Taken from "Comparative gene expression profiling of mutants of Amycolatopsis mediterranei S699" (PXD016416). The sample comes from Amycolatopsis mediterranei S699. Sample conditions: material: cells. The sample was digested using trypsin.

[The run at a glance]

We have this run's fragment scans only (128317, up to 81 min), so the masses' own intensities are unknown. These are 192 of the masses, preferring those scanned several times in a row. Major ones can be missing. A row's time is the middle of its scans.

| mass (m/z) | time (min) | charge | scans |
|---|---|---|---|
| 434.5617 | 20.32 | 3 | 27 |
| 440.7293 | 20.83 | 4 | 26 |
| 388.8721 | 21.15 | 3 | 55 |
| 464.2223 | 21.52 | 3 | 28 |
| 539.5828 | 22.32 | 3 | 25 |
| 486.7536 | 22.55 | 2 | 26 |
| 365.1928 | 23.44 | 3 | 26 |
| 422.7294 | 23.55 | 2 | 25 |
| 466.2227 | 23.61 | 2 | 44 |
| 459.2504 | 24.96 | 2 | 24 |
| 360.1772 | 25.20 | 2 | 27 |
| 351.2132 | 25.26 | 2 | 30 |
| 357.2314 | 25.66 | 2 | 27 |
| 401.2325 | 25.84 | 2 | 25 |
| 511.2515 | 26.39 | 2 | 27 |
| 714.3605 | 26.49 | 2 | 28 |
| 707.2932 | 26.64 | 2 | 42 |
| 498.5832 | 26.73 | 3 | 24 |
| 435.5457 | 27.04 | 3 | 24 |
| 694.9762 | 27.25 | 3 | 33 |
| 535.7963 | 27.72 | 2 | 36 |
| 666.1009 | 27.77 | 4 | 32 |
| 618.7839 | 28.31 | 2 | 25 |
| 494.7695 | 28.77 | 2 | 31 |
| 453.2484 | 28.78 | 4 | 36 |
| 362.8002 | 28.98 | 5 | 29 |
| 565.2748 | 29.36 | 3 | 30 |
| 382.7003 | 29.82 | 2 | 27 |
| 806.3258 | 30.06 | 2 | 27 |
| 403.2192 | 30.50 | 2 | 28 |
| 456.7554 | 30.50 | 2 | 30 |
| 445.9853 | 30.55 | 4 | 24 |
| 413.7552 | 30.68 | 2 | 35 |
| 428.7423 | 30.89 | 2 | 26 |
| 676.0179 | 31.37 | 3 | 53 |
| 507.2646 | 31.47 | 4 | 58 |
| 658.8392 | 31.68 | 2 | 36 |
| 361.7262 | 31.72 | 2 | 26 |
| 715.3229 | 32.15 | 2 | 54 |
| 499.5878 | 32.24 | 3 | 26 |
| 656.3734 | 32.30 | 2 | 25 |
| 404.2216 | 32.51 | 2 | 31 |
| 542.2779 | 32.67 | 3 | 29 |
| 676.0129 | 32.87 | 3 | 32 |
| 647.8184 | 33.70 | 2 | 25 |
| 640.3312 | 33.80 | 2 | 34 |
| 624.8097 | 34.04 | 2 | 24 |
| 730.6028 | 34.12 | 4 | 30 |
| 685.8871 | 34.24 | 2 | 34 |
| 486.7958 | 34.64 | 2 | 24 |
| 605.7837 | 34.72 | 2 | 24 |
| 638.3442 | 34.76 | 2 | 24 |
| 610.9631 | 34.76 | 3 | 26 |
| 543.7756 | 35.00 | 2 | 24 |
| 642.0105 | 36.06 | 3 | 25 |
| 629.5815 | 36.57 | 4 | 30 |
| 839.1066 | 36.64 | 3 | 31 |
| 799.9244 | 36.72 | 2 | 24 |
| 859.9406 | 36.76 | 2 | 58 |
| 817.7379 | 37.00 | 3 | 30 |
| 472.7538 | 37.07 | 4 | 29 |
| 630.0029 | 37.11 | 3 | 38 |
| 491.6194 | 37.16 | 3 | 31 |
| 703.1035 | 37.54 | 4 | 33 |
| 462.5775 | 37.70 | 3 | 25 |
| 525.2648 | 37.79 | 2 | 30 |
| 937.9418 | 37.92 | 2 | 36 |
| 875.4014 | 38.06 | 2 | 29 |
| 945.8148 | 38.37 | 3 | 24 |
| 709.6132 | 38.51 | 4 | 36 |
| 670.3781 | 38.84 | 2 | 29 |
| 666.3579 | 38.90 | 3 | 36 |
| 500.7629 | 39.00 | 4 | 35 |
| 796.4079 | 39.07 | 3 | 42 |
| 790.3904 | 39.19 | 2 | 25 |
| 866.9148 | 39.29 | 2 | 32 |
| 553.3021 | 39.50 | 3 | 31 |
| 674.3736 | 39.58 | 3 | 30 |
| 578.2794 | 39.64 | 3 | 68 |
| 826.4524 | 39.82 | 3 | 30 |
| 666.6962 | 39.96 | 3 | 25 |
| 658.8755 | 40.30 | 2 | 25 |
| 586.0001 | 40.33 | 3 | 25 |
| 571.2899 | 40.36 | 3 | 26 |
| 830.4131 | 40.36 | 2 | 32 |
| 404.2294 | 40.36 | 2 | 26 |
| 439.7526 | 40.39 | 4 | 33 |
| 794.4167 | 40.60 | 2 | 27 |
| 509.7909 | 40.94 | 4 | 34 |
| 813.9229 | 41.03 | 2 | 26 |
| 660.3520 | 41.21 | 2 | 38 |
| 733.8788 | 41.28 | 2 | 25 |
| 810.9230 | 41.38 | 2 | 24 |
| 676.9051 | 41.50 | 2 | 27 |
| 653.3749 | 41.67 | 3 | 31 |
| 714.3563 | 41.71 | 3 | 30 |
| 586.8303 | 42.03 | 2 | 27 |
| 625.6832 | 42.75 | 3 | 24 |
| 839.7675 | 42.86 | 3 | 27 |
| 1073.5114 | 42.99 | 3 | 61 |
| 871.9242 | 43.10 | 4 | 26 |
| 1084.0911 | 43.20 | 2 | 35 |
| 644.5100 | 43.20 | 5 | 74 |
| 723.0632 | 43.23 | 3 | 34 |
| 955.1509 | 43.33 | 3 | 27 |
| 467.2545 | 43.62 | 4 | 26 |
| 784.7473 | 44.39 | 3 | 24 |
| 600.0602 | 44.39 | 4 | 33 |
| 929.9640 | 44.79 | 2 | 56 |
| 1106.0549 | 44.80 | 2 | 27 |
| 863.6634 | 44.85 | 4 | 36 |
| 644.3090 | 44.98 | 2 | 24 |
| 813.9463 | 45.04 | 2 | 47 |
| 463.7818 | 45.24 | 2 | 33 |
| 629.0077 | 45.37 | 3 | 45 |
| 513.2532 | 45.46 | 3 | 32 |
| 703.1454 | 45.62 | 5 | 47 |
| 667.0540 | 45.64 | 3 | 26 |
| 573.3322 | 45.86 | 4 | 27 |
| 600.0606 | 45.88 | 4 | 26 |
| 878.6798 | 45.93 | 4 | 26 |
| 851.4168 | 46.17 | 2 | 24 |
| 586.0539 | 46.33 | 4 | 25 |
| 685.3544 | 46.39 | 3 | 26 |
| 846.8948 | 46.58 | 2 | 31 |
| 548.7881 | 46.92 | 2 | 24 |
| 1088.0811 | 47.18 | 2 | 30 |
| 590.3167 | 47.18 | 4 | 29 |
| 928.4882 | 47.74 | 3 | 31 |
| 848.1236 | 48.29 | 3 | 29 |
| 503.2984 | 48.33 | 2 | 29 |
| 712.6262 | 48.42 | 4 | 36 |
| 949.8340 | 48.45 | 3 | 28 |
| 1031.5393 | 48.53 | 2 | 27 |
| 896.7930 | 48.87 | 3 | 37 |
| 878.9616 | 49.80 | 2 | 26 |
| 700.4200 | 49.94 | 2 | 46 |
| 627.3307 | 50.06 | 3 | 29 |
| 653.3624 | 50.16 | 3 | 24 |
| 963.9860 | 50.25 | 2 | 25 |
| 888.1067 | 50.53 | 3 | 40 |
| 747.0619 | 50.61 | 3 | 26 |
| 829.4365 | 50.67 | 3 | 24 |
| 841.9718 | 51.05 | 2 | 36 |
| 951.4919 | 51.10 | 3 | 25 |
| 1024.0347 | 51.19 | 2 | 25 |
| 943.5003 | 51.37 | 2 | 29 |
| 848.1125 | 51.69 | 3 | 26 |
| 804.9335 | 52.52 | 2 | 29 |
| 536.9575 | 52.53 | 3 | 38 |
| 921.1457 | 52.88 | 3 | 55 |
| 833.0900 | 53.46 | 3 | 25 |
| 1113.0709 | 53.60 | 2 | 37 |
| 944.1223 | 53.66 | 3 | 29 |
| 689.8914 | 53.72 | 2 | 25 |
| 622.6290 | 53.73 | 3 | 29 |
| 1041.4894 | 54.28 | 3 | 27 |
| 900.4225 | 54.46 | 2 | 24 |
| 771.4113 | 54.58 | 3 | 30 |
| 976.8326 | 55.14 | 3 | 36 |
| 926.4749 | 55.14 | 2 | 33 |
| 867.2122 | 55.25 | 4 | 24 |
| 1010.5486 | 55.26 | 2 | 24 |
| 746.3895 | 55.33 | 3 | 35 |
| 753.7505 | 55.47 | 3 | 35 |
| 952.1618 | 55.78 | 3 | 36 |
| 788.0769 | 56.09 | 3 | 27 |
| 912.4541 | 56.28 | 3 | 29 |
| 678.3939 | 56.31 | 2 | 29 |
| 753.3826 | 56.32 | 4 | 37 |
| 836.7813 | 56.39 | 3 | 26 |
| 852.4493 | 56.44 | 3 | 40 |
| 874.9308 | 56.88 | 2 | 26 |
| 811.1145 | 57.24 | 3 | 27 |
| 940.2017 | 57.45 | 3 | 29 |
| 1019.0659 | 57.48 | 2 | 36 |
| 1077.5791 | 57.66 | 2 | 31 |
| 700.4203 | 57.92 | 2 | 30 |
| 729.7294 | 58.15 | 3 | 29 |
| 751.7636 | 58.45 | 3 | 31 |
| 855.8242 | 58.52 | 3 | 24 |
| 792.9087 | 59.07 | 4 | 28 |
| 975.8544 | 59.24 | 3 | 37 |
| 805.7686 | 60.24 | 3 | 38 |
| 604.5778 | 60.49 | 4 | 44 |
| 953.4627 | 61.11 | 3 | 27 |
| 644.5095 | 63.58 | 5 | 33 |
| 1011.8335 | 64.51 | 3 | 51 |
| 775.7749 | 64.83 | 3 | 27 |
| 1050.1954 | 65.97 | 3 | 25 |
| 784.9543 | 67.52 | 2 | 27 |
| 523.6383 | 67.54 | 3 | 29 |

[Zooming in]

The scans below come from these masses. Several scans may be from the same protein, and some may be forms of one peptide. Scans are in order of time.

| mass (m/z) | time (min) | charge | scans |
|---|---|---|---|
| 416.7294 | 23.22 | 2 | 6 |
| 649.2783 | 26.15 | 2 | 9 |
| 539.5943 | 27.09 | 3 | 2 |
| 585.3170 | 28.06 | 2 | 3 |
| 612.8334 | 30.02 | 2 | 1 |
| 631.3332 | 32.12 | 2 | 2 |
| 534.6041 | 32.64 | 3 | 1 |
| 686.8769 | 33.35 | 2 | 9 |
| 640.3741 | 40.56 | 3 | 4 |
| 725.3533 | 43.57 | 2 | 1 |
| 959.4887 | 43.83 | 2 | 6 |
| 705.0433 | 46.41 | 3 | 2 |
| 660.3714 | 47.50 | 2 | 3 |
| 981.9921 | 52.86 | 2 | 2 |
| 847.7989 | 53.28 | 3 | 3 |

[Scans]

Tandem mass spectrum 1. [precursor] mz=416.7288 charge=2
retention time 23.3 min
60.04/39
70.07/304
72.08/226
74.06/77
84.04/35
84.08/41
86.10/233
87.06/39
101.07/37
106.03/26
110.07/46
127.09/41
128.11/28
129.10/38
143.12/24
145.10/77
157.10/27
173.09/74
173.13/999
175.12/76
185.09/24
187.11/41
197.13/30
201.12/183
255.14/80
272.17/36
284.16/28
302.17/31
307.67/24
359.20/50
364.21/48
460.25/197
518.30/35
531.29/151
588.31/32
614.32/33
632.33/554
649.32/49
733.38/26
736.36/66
Proposed peptides:
  SITATSPR [99%]
Assignments: y1 = 175.12; y2 = 272.17; y3 = 359.20; y4 = 460.25; y5 = 531.29; y6 = 632.33; b2 = 201.12; b3 = 302.17; y2-NH3 = 255.14; y6-H2O = 614.32; y6-H2O++ = 307.67; y7-H2O++ = 364.21; b3-H2O = 284.16; a1 = 60.04; a2 = 173.13; int(TA-CO) = 145.10; int(SP-CO) = 157.10; int(TA) = 173.09; int(SP) = 185.09; imm P = 70.07; imm T = 74.06; imm L/I = 86.10

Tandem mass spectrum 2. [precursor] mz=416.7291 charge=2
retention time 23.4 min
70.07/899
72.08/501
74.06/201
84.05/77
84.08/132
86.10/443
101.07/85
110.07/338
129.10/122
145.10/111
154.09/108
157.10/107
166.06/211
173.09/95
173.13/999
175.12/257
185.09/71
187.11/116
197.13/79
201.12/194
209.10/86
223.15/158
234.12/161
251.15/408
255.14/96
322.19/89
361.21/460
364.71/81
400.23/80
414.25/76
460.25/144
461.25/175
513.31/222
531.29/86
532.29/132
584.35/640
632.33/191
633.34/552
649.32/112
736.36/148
Same precursor as scan 1 and at about the same time. Recurring here: that scan's b2, y1, y4, y5 and y6.
Proposed peptides:
  SITATSPR [99%]
Assignments: y1 = 175.12; y4 = 460.25; y5 = 531.29; y6 = 632.33; b2 = 201.12; y2-NH3 = 255.14; a2 = 173.13; imm P = 70.07; imm T = 74.06; imm L/I = 86.10

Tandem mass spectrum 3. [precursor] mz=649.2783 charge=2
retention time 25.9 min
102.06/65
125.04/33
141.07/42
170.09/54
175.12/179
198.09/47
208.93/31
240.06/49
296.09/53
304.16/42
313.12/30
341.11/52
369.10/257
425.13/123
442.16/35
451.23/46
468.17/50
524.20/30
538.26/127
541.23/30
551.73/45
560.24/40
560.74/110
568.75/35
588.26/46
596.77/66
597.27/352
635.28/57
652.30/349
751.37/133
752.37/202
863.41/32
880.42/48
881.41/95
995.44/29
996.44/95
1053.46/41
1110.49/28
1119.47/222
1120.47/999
Proposed peptides: not identified

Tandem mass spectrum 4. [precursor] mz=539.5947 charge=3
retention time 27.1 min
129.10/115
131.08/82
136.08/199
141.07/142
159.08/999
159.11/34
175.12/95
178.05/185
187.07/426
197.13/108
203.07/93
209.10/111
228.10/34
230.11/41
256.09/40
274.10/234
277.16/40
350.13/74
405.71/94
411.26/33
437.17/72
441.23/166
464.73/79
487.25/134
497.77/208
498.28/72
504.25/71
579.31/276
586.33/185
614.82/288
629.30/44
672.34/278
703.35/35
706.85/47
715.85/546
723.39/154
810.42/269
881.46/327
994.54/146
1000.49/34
Proposed peptides:
  DASDAYLASHGERPK [99%]
Assignments: y5 = 586.33; y6 = 723.39; y7 = 810.42; y7++ = 405.71; y8 = 881.46; y8++ = 441.23; y9 = 994.54; y9++ = 497.77; y10++ = 579.31; y11++ = 614.82; y12++ = 672.34; y13++ = 715.85; b2 = 187.07; b3 = 274.10; y1-H2O = 129.10; y13-H2O++ = 706.85; b3-H2O = 256.09; a2 = 159.08; int(SD) = 203.07; int(YL) = 277.16; int(DAY) = 350.13; int(SDAY) = 437.17; imm Y = 136.08

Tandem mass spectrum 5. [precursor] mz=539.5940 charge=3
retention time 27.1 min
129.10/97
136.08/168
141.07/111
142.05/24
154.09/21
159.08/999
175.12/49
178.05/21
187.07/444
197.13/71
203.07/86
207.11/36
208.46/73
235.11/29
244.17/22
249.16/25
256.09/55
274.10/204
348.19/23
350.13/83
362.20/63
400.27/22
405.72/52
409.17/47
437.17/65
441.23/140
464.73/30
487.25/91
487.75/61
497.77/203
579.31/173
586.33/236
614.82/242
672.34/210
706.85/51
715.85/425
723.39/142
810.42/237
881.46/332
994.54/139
Same precursor as scan 4 and at about the same time. The peaks in common include scan 4's y8, y8++, y9, y9++, y10++, y11++, y12++ and y13++.
Proposed peptides:
  DASDAYLASHGERPK [99%]
Assignments: y2 = 244.17; y3 = 400.27; y5 = 586.33; y6 = 723.39; y6++ = 362.20; y7 = 810.42; y7++ = 405.72; y8 = 881.46; y8++ = 441.23; y9 = 994.54; y9++ = 497.77; y10++ = 579.31; y11++ = 614.82; y12++ = 672.34; y13++ = 715.85; b2 = 187.07; b3 = 274.10; y1-H2O = 129.10; y13-H2O++ = 706.85; b3-H2O = 256.09; a2 = 159.08; int(SD) = 203.07; int(AY-CO) = 207.11; int(AY) = 235.11; int(AYL) = 348.19; int(DAY) = 350.13; int(SDAY) = 437.17; imm Y = 136.08

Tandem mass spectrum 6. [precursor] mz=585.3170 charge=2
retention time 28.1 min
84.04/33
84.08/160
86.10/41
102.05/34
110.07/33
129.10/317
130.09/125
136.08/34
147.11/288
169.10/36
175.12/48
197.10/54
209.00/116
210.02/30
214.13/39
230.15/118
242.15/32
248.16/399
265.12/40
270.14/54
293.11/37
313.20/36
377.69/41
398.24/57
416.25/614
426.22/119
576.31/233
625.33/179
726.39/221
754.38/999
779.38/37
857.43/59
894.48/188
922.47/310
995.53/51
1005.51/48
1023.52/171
Proposed peptides: none found

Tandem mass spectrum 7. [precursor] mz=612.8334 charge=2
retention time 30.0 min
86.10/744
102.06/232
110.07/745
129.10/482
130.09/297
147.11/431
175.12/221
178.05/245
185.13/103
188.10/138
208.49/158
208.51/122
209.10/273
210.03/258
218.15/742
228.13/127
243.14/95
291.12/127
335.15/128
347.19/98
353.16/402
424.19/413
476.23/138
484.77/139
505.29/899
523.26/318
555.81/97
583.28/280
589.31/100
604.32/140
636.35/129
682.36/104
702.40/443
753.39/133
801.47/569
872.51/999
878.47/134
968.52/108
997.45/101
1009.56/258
Proposed peptides:
  NTHAVLLEEAK [99%]
Assignments: y1 = 147.11; y2 = 218.15; y3 = 347.19; y4 = 476.23; y5 = 589.31; y6 = 702.40; y7 = 801.47; y8 = 872.51; y9 = 1009.56; y9++ = 505.29; y10++ = 555.81; b3 = 353.16; b4 = 424.19; b5 = 523.26; b6 = 636.35; b8 = 878.47; y1-H2O = 129.10; y1-NH3 = 130.09; b3-H2O = 335.15; a2 = 188.10; precursor-NH3++ = 604.32; int(HA) = 209.10; int(LE) = 243.14; imm L/I = 86.10; imm E = 102.06; imm H = 110.07

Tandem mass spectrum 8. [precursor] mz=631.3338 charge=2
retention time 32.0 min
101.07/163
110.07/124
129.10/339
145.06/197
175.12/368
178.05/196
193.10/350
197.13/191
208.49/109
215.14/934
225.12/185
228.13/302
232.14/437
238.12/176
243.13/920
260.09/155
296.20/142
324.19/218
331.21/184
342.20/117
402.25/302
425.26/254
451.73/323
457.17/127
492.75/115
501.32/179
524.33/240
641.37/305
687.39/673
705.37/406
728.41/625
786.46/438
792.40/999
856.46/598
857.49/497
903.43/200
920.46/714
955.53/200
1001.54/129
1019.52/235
Proposed peptides:
  ELVQSGM[+15.9949]VAVGR [99%]
Assignments: y1 = 175.12; y2 = 232.14; y3 = 331.21; y4 = 402.25; y5 = 501.32; y7 = 705.37; y8 = 792.40; y9 = 920.46; y10 = 1019.52; b2 = 243.13; b3 = 342.20; y7-CH4SO = 641.37; y8-CH4SO = 728.41; y9-CH4SO = 856.46; y9-NH3 = 903.43; y9-H2O++ = 451.73; y10-CH4SO = 955.53; b2-H2O = 225.12; b3-H2O = 324.19; a2 = 215.14; int(SG) = 145.06; int(VQ) = 228.13; imm Q = 101.07

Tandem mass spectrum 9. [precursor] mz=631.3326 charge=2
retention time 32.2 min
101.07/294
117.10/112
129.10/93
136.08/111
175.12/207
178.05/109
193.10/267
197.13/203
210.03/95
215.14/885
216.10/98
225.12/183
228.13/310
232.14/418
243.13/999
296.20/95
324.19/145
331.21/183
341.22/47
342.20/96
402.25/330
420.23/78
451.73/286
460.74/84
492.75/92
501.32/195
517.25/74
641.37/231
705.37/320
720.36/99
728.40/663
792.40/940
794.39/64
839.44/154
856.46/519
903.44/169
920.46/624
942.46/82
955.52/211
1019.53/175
Same precursor as scan 8 and at about the same time. Shared peaks include that scan's y2, y3, y4, y5, y7, y8, y9 and y10.
Proposed peptides:
  ELVQSGM[+15.9949]VAVGR [99%]
Assignments: y1 = 175.12; y2 = 232.14; y3 = 331.21; y4 = 402.25; y5 = 501.32; y7 = 705.37; y8 = 792.40; y9 = 920.46; y9++ = 460.74; y10 = 1019.53; b2 = 243.13; b3 = 342.20; y7-CH4SO = 641.37; y8-CH4SO = 728.40; y9-CH4SO = 856.46; y9-NH3 = 903.44; y9-H2O++ = 451.73; y10-CH4SO = 955.52; b2-H2O = 225.12; b3-H2O = 324.19; a2 = 215.14; int(QS) = 216.10; int(VQ) = 228.13; imm Q = 101.07

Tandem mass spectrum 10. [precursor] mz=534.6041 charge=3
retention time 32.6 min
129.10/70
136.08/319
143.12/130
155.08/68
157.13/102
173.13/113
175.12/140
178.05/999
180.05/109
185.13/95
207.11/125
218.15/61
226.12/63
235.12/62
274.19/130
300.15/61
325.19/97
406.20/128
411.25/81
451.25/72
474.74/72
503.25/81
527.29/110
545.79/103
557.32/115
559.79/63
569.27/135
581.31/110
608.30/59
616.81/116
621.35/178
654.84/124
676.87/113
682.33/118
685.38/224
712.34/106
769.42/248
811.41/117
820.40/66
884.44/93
Proposed peptides:
  GARPDGQVSTGWDVR via the M+1 peak [70%]
  other [30%]
Assignments: y1 = 175.12; y2 = 274.19; y7 = 820.40; b7 = 682.33

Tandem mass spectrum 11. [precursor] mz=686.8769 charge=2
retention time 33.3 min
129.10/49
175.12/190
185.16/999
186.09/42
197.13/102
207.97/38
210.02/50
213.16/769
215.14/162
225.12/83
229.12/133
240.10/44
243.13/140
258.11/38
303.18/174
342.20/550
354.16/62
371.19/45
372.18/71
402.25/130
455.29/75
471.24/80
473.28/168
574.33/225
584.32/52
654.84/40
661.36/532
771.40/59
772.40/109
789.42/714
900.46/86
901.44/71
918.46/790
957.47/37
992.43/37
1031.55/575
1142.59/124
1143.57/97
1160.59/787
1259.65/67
Proposed peptides:
  IVELEQSTAVQR [99%]
Assignments: y1 = 175.12; y2 = 303.18; y3 = 402.25; y4 = 473.28; y5 = 574.33; y6 = 661.36; y7 = 789.42; y8 = 918.46; y9 = 1031.55; y10 = 1160.59; y11 = 1259.65; b2 = 213.16; b3 = 342.20; b4 = 455.29; y7-H2O = 771.40; y7-NH3 = 772.40; y8-NH3 = 901.44; y10-H2O = 1142.59; a2 = 185.16; int(EL-CO) = 215.14; int(EL-H2O) = 225.12; int(VE) = 229.12; int(EQ-H2O) = 240.10; int(EL) = 243.13; int(EQ) = 258.11; int(ELE-H2O) = 354.16; int(LEQ) = 371.19; int(ELE) = 372.18; int(VELE) = 471.24

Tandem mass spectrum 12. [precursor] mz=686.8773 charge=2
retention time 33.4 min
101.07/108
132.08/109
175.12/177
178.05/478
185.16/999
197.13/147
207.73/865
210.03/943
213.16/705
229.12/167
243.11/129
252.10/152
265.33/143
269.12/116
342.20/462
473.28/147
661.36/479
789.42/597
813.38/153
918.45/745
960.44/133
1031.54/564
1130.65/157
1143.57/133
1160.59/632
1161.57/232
Same precursor as scan 11 and at about the same time. Shared peaks include scan 11's b3, y1, y4, y6, y7, y8, y9 and y10.
Proposed peptides:
  IVELEQSTAVQR [99%]
Assignments: y1 = 175.12; y4 = 473.28; y6 = 661.36; y7 = 789.42; y8 = 918.45; y9 = 1031.54; y10 = 1160.59; b2 = 213.16; b3 = 342.20; y10-NH3 = 1143.57; a2 = 185.16; int(VE) = 229.12; imm Q = 101.07

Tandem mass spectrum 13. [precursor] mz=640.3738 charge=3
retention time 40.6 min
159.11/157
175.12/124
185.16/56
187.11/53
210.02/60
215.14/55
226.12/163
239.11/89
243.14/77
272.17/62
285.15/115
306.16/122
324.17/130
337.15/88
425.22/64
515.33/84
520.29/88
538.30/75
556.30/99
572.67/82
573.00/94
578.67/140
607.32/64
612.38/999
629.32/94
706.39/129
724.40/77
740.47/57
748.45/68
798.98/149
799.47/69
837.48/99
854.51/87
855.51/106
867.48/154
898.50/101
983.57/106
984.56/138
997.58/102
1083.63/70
Proposed peptides:
  SVHTLSVLVENKPGVLAR [99%]
Assignments: y1 = 175.12; y5 = 515.33; y6 = 612.38; y7 = 740.47; y8 = 854.51; y9 = 983.57; b2 = 187.11; b3 = 324.17; b4 = 425.22; b5 = 538.30; b7 = 724.40; b8 = 837.48; b3-H2O = 306.16; b5-H2O = 520.29; b6-H2O = 607.32; b7-H2O = 706.39; a2 = 159.11; int(TL) = 215.14; int(HT) = 239.11; int(NK) = 243.14

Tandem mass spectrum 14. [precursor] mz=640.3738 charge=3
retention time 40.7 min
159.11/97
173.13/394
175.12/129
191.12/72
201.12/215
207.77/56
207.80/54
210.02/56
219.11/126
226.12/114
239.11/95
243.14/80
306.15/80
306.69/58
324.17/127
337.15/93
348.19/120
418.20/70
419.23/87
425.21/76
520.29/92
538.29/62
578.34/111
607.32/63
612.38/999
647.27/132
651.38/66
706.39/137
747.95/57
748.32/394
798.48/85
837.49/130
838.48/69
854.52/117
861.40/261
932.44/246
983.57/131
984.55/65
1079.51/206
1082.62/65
Same precursor as scan 13 and at about the same time. Recurring here: that scan's b3, b4, b5, b8, y1, y6, y8 and y9.
Proposed peptides:
  SVHTLSVLVENKPGVLAR [90%]
Assignments: y1 = 175.12; y6 = 612.38; y6++ = 306.69; y8 = 854.52; y9 = 983.57; y10 = 1082.62; y14++ = 747.95; y15++ = 798.48; y16+++ = 578.34; b3 = 324.17; b4 = 425.21; b5 = 538.29; b8 = 837.49; b3-H2O = 306.15; b5-H2O = 520.29; b6-H2O = 607.32; b7-H2O = 706.39; a2 = 159.11; int(HT) = 239.11; int(NK) = 243.14
Probable co-eluting peptide: SIFALTNDQDR/2 at m/z 640.32, with b2 = 201.12; b3 = 348.19; y3 = 418.20; b4 = 419.23; y5 = 647.27; y6 = 748.32; y7 = 861.40; y8 = 932.44; y9 = 1079.51

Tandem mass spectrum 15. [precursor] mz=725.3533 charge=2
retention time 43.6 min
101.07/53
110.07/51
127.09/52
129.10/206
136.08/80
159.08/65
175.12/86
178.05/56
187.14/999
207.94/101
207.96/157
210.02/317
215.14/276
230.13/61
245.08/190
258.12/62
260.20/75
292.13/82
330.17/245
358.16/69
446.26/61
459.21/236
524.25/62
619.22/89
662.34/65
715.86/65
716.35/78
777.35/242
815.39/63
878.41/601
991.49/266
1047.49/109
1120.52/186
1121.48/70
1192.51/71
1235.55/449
Proposed peptides:
  TLDEITDTDADIK [99%]
Assignments: y2 = 260.20; y4 = 446.26; y6 = 662.34; y7 = 777.35; y8 = 878.41; y9 = 991.49; y11 = 1235.55; b2 = 215.14; b3 = 330.17; b4 = 459.21; y1-H2O = 129.10; a2 = 187.14; precursor-H2O++ = 716.35; int(DE) = 245.08; int(LDE) = 358.16

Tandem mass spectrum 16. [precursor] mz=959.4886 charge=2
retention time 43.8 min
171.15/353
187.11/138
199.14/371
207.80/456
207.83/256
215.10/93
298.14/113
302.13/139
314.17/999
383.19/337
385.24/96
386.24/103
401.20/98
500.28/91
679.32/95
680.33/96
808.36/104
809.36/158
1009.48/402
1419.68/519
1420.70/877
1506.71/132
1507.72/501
Proposed peptides:
  VVDVSPEALTVEATGTSDK [90%]
Assignments: y7 = 679.32; y8 = 808.36; b2 = 199.14; b3 = 314.17; b5 = 500.28; a2 = 171.15; int(PEA) = 298.14; int(DVS) = 302.13; int(ALTV) = 385.24; int(VDVS) = 401.20

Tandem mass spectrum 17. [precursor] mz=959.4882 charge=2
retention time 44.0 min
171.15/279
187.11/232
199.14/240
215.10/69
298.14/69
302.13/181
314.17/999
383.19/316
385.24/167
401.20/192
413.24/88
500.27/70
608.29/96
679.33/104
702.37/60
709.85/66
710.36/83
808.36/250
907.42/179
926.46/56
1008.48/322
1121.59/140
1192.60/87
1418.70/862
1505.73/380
Same precursor as scan 16 and at about the same time. The peaks in common include scan 16's b2, b3, b5, y7 and y8.
Proposed peptides:
  VVDVSPEALTVEATGTSDK [99%]
Assignments: y6 = 608.29; y7 = 679.33; y8 = 808.36; y9 = 907.42; y10 = 1008.48; y12 = 1192.60; y14 = 1418.70; y14++ = 709.85; y15 = 1505.73; b2 = 199.14; b3 = 314.17; b4 = 413.24; b5 = 500.27; a2 = 171.15; a4 = 385.24; int(VS) = 187.11; int(VD) = 215.10; int(PEA) = 298.14; int(DVS) = 302.13; int(VDVS) = 401.20; y14++ isotope = 710.36

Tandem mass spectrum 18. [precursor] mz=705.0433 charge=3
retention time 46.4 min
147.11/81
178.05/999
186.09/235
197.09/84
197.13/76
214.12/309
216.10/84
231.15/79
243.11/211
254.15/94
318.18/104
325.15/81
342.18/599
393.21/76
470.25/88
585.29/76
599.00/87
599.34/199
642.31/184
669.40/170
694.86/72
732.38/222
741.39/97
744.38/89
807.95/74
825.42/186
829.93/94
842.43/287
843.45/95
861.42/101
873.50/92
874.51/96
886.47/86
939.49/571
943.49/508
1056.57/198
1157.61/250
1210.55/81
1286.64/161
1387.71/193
Proposed peptides: none found

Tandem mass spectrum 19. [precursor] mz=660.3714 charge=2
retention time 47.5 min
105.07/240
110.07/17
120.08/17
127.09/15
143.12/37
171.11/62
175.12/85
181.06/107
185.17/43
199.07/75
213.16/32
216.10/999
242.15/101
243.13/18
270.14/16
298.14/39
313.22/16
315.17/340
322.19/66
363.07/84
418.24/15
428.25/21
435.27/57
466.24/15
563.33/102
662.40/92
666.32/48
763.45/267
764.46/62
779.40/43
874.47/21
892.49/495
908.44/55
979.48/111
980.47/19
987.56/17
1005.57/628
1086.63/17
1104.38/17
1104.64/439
Proposed peptides:
  SQVLETVQLFR [99%]
Assignments: y1 = 175.12; y2 = 322.19; y3 = 435.27; y4 = 563.33; y5 = 662.40; y6 = 763.45; y7 = 892.49; y8 = 1005.57; y9 = 1104.64; b2 = 216.10; b3 = 315.17; b4 = 428.25; y3-NH3 = 418.24; y7-H2O = 874.47; y8-H2O = 987.56; y9-H2O = 1086.63; b2-NH3 = 199.07; b3-NH3 = 298.14; int(VL-CO) = 185.17; int(VL) = 213.16; int(QL) = 242.15; int(LE) = 243.13; imm F = 120.08

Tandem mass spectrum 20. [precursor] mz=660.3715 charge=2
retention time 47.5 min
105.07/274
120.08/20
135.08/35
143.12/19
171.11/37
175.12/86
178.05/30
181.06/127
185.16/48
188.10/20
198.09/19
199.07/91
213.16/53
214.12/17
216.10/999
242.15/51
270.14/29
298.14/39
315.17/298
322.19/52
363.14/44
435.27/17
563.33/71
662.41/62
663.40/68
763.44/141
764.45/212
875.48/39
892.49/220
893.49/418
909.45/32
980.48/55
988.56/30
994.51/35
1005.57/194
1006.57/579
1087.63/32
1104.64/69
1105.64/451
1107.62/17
Same precursor as scan 19 and at about the same time. Recurring here: that scan's y1, y2, y3, y4, y6, y7, y8 and y9.
Proposed peptides:
  SQVLETVQLFR [99%]
Assignments: y1 = 175.12; y2 = 322.19; y3 = 435.27; y4 = 563.33; y6 = 763.44; y7 = 892.49; y8 = 1005.57; y9 = 1104.64; b2 = 216.10; b3 = 315.17; b2-H2O = 198.09; b2-NH3 = 199.07; b3-NH3 = 298.14; a2 = 188.10; int(VL-CO) = 185.16; int(VL) = 213.16; int(QL) = 242.15; imm F = 120.08

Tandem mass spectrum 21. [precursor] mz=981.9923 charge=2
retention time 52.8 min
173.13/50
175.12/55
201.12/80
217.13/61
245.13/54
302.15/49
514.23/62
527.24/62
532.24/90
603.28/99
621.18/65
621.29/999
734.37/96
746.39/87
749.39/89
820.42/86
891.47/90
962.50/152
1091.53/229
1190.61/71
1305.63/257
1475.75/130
Proposed peptides:
  SLTDAGLDVEAAAGQLEFR [99%]
Assignments: y1 = 175.12; y6 = 749.39; y7 = 820.42; y8 = 891.47; y9 = 962.50; y10 = 1091.53; y11 = 1190.61; y12 = 1305.63; y14 = 1475.75; b2 = 201.12; b6-H2O = 527.24; a2 = 173.13

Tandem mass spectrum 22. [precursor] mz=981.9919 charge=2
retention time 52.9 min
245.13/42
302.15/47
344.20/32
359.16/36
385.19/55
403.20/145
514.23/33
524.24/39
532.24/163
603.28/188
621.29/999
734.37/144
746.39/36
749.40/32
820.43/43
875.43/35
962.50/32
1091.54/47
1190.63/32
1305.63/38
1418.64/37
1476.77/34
Same precursor as scan 21 and at about the same time. Shared peaks include that scan's y6, y7, y9, y10, y11 and y12.
Proposed peptides:
  SLTDAGLDVEAAAGQLEFR [90%]
Assignments: y6 = 749.40; y7 = 820.43; y9 = 962.50; y10 = 1091.54; y11 = 1190.63; y12 = 1305.63

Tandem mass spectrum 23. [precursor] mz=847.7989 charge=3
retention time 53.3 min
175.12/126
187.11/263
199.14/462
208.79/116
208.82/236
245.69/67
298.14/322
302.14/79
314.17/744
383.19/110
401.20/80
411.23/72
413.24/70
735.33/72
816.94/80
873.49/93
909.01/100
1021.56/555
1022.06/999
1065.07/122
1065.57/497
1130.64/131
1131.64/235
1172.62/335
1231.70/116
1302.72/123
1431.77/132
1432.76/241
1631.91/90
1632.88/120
Against scan 16, this peptide measures about 623.41 Da heavier. Recurring here: that scan's b2 and b3. Moved by the same mass: that scan's y7 to 1302.72 (y13 here), y8 to 1431.77 (y14 here).
Proposed peptides:
  VVDVSPEALTVEATGTSDKIGALLR [90%]
Assignments: y1 = 175.12; y11 = 1130.64; y12 = 1231.70; y13 = 1302.72; y14 = 1431.77; y16 = 1631.91; y20++ = 1021.56; y21++ = 1065.07; b2 = 199.14; b3 = 314.17; b4 = 413.24; int(PEA) = 298.14; int(DVS) = 302.14; int(VDVS) = 401.20; int(PEAL) = 411.23; y20++ isotope = 1022.06

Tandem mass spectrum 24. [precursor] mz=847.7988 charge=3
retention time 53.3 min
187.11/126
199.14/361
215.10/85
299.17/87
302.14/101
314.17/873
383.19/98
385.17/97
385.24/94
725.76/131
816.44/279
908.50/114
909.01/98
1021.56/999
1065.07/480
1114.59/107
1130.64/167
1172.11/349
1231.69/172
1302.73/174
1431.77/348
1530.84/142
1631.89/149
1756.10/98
The same precursor as scan 23 and at about the same time. Recurring here: scan 23's b3, y11, y12, y13, y14, y16, y20++ and y21++.
Proposed peptides:
  VVDVSPEALTVEATGTSDKIGALLR [90%]
Assignments: y11 = 1130.64; y12 = 1231.69; y13 = 1302.73; y14 = 1431.77; y15 = 1530.84; y16 = 1631.89; y16++ = 816.44; y18++ = 908.50; y20++ = 1021.56; y21++ = 1065.07; y22++ = 1114.59; y23++ = 1172.11; b2 = 199.14; b3 = 314.17; int(VS) = 187.11; int(VD) = 215.10; int(ALTV) = 385.24

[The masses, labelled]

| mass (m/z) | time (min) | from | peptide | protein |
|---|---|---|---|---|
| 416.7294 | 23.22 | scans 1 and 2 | SITATSPR | ilvH |
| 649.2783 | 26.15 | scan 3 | not assigned | - |
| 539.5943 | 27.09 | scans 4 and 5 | DASDAYLASHGERPK | Methylmalonyl-CoA mutase (A0A9R0NRP3) |
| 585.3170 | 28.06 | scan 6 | not assigned | - |
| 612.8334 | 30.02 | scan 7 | NTHAVLLEEAK | Methylmalonyl-CoA mutase (A0A9R0NRP3) |
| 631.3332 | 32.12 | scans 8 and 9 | ELVQSGM[+15.9949]VAVGR | ilvH |
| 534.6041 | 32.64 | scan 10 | GARPDGQVSTGWDVR via the M+1 peak (uncertain) | Methylmalonyl-CoA mutase (A0A9R0NRP3), if the peptide is right |
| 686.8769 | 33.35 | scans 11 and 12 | IVELEQSTAVQR | ilvH |
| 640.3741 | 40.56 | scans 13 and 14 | SVHTLSVLVENKPGVLAR | ilvH |
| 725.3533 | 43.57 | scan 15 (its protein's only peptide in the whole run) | TLDEITDTDADIK | ectC (rests on one peptide) |
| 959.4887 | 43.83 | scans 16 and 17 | VVDVSPEALTVEATGTSDK | ilvH |
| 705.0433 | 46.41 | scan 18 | not assigned | - |
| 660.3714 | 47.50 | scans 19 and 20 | SQVLETVQLFR | ilvH |
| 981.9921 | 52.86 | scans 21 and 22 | SLTDAGLDVEAAAGQLEFR | Methylmalonyl-CoA mutase (A0A9R0NRP3) |
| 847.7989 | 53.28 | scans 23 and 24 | VVDVSPEALTVEATGTSDKIGALLR | ilvH |

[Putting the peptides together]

- Scans 1, 2, 8, 9, 11, 12, 13, 14, 16, 17, 19, 20, 23 and 24: 7 peptides of Acetolactate synthase small subunit (ilvH, A0A9R0NT52). These scans cover residues 2-19, 74-85, 100-110, 113-137, 146-157 and 161-168 of its 168 residues.
- Scans 4, 5, 7, 21 and 22: 3 peptides of Methylmalonyl-CoA mutase (RAM_04655, A0A9R0NRP3). These scans cover residues 244-262, 356-366 and 476-490 of its 602 residues. Scan 10 may belong here too.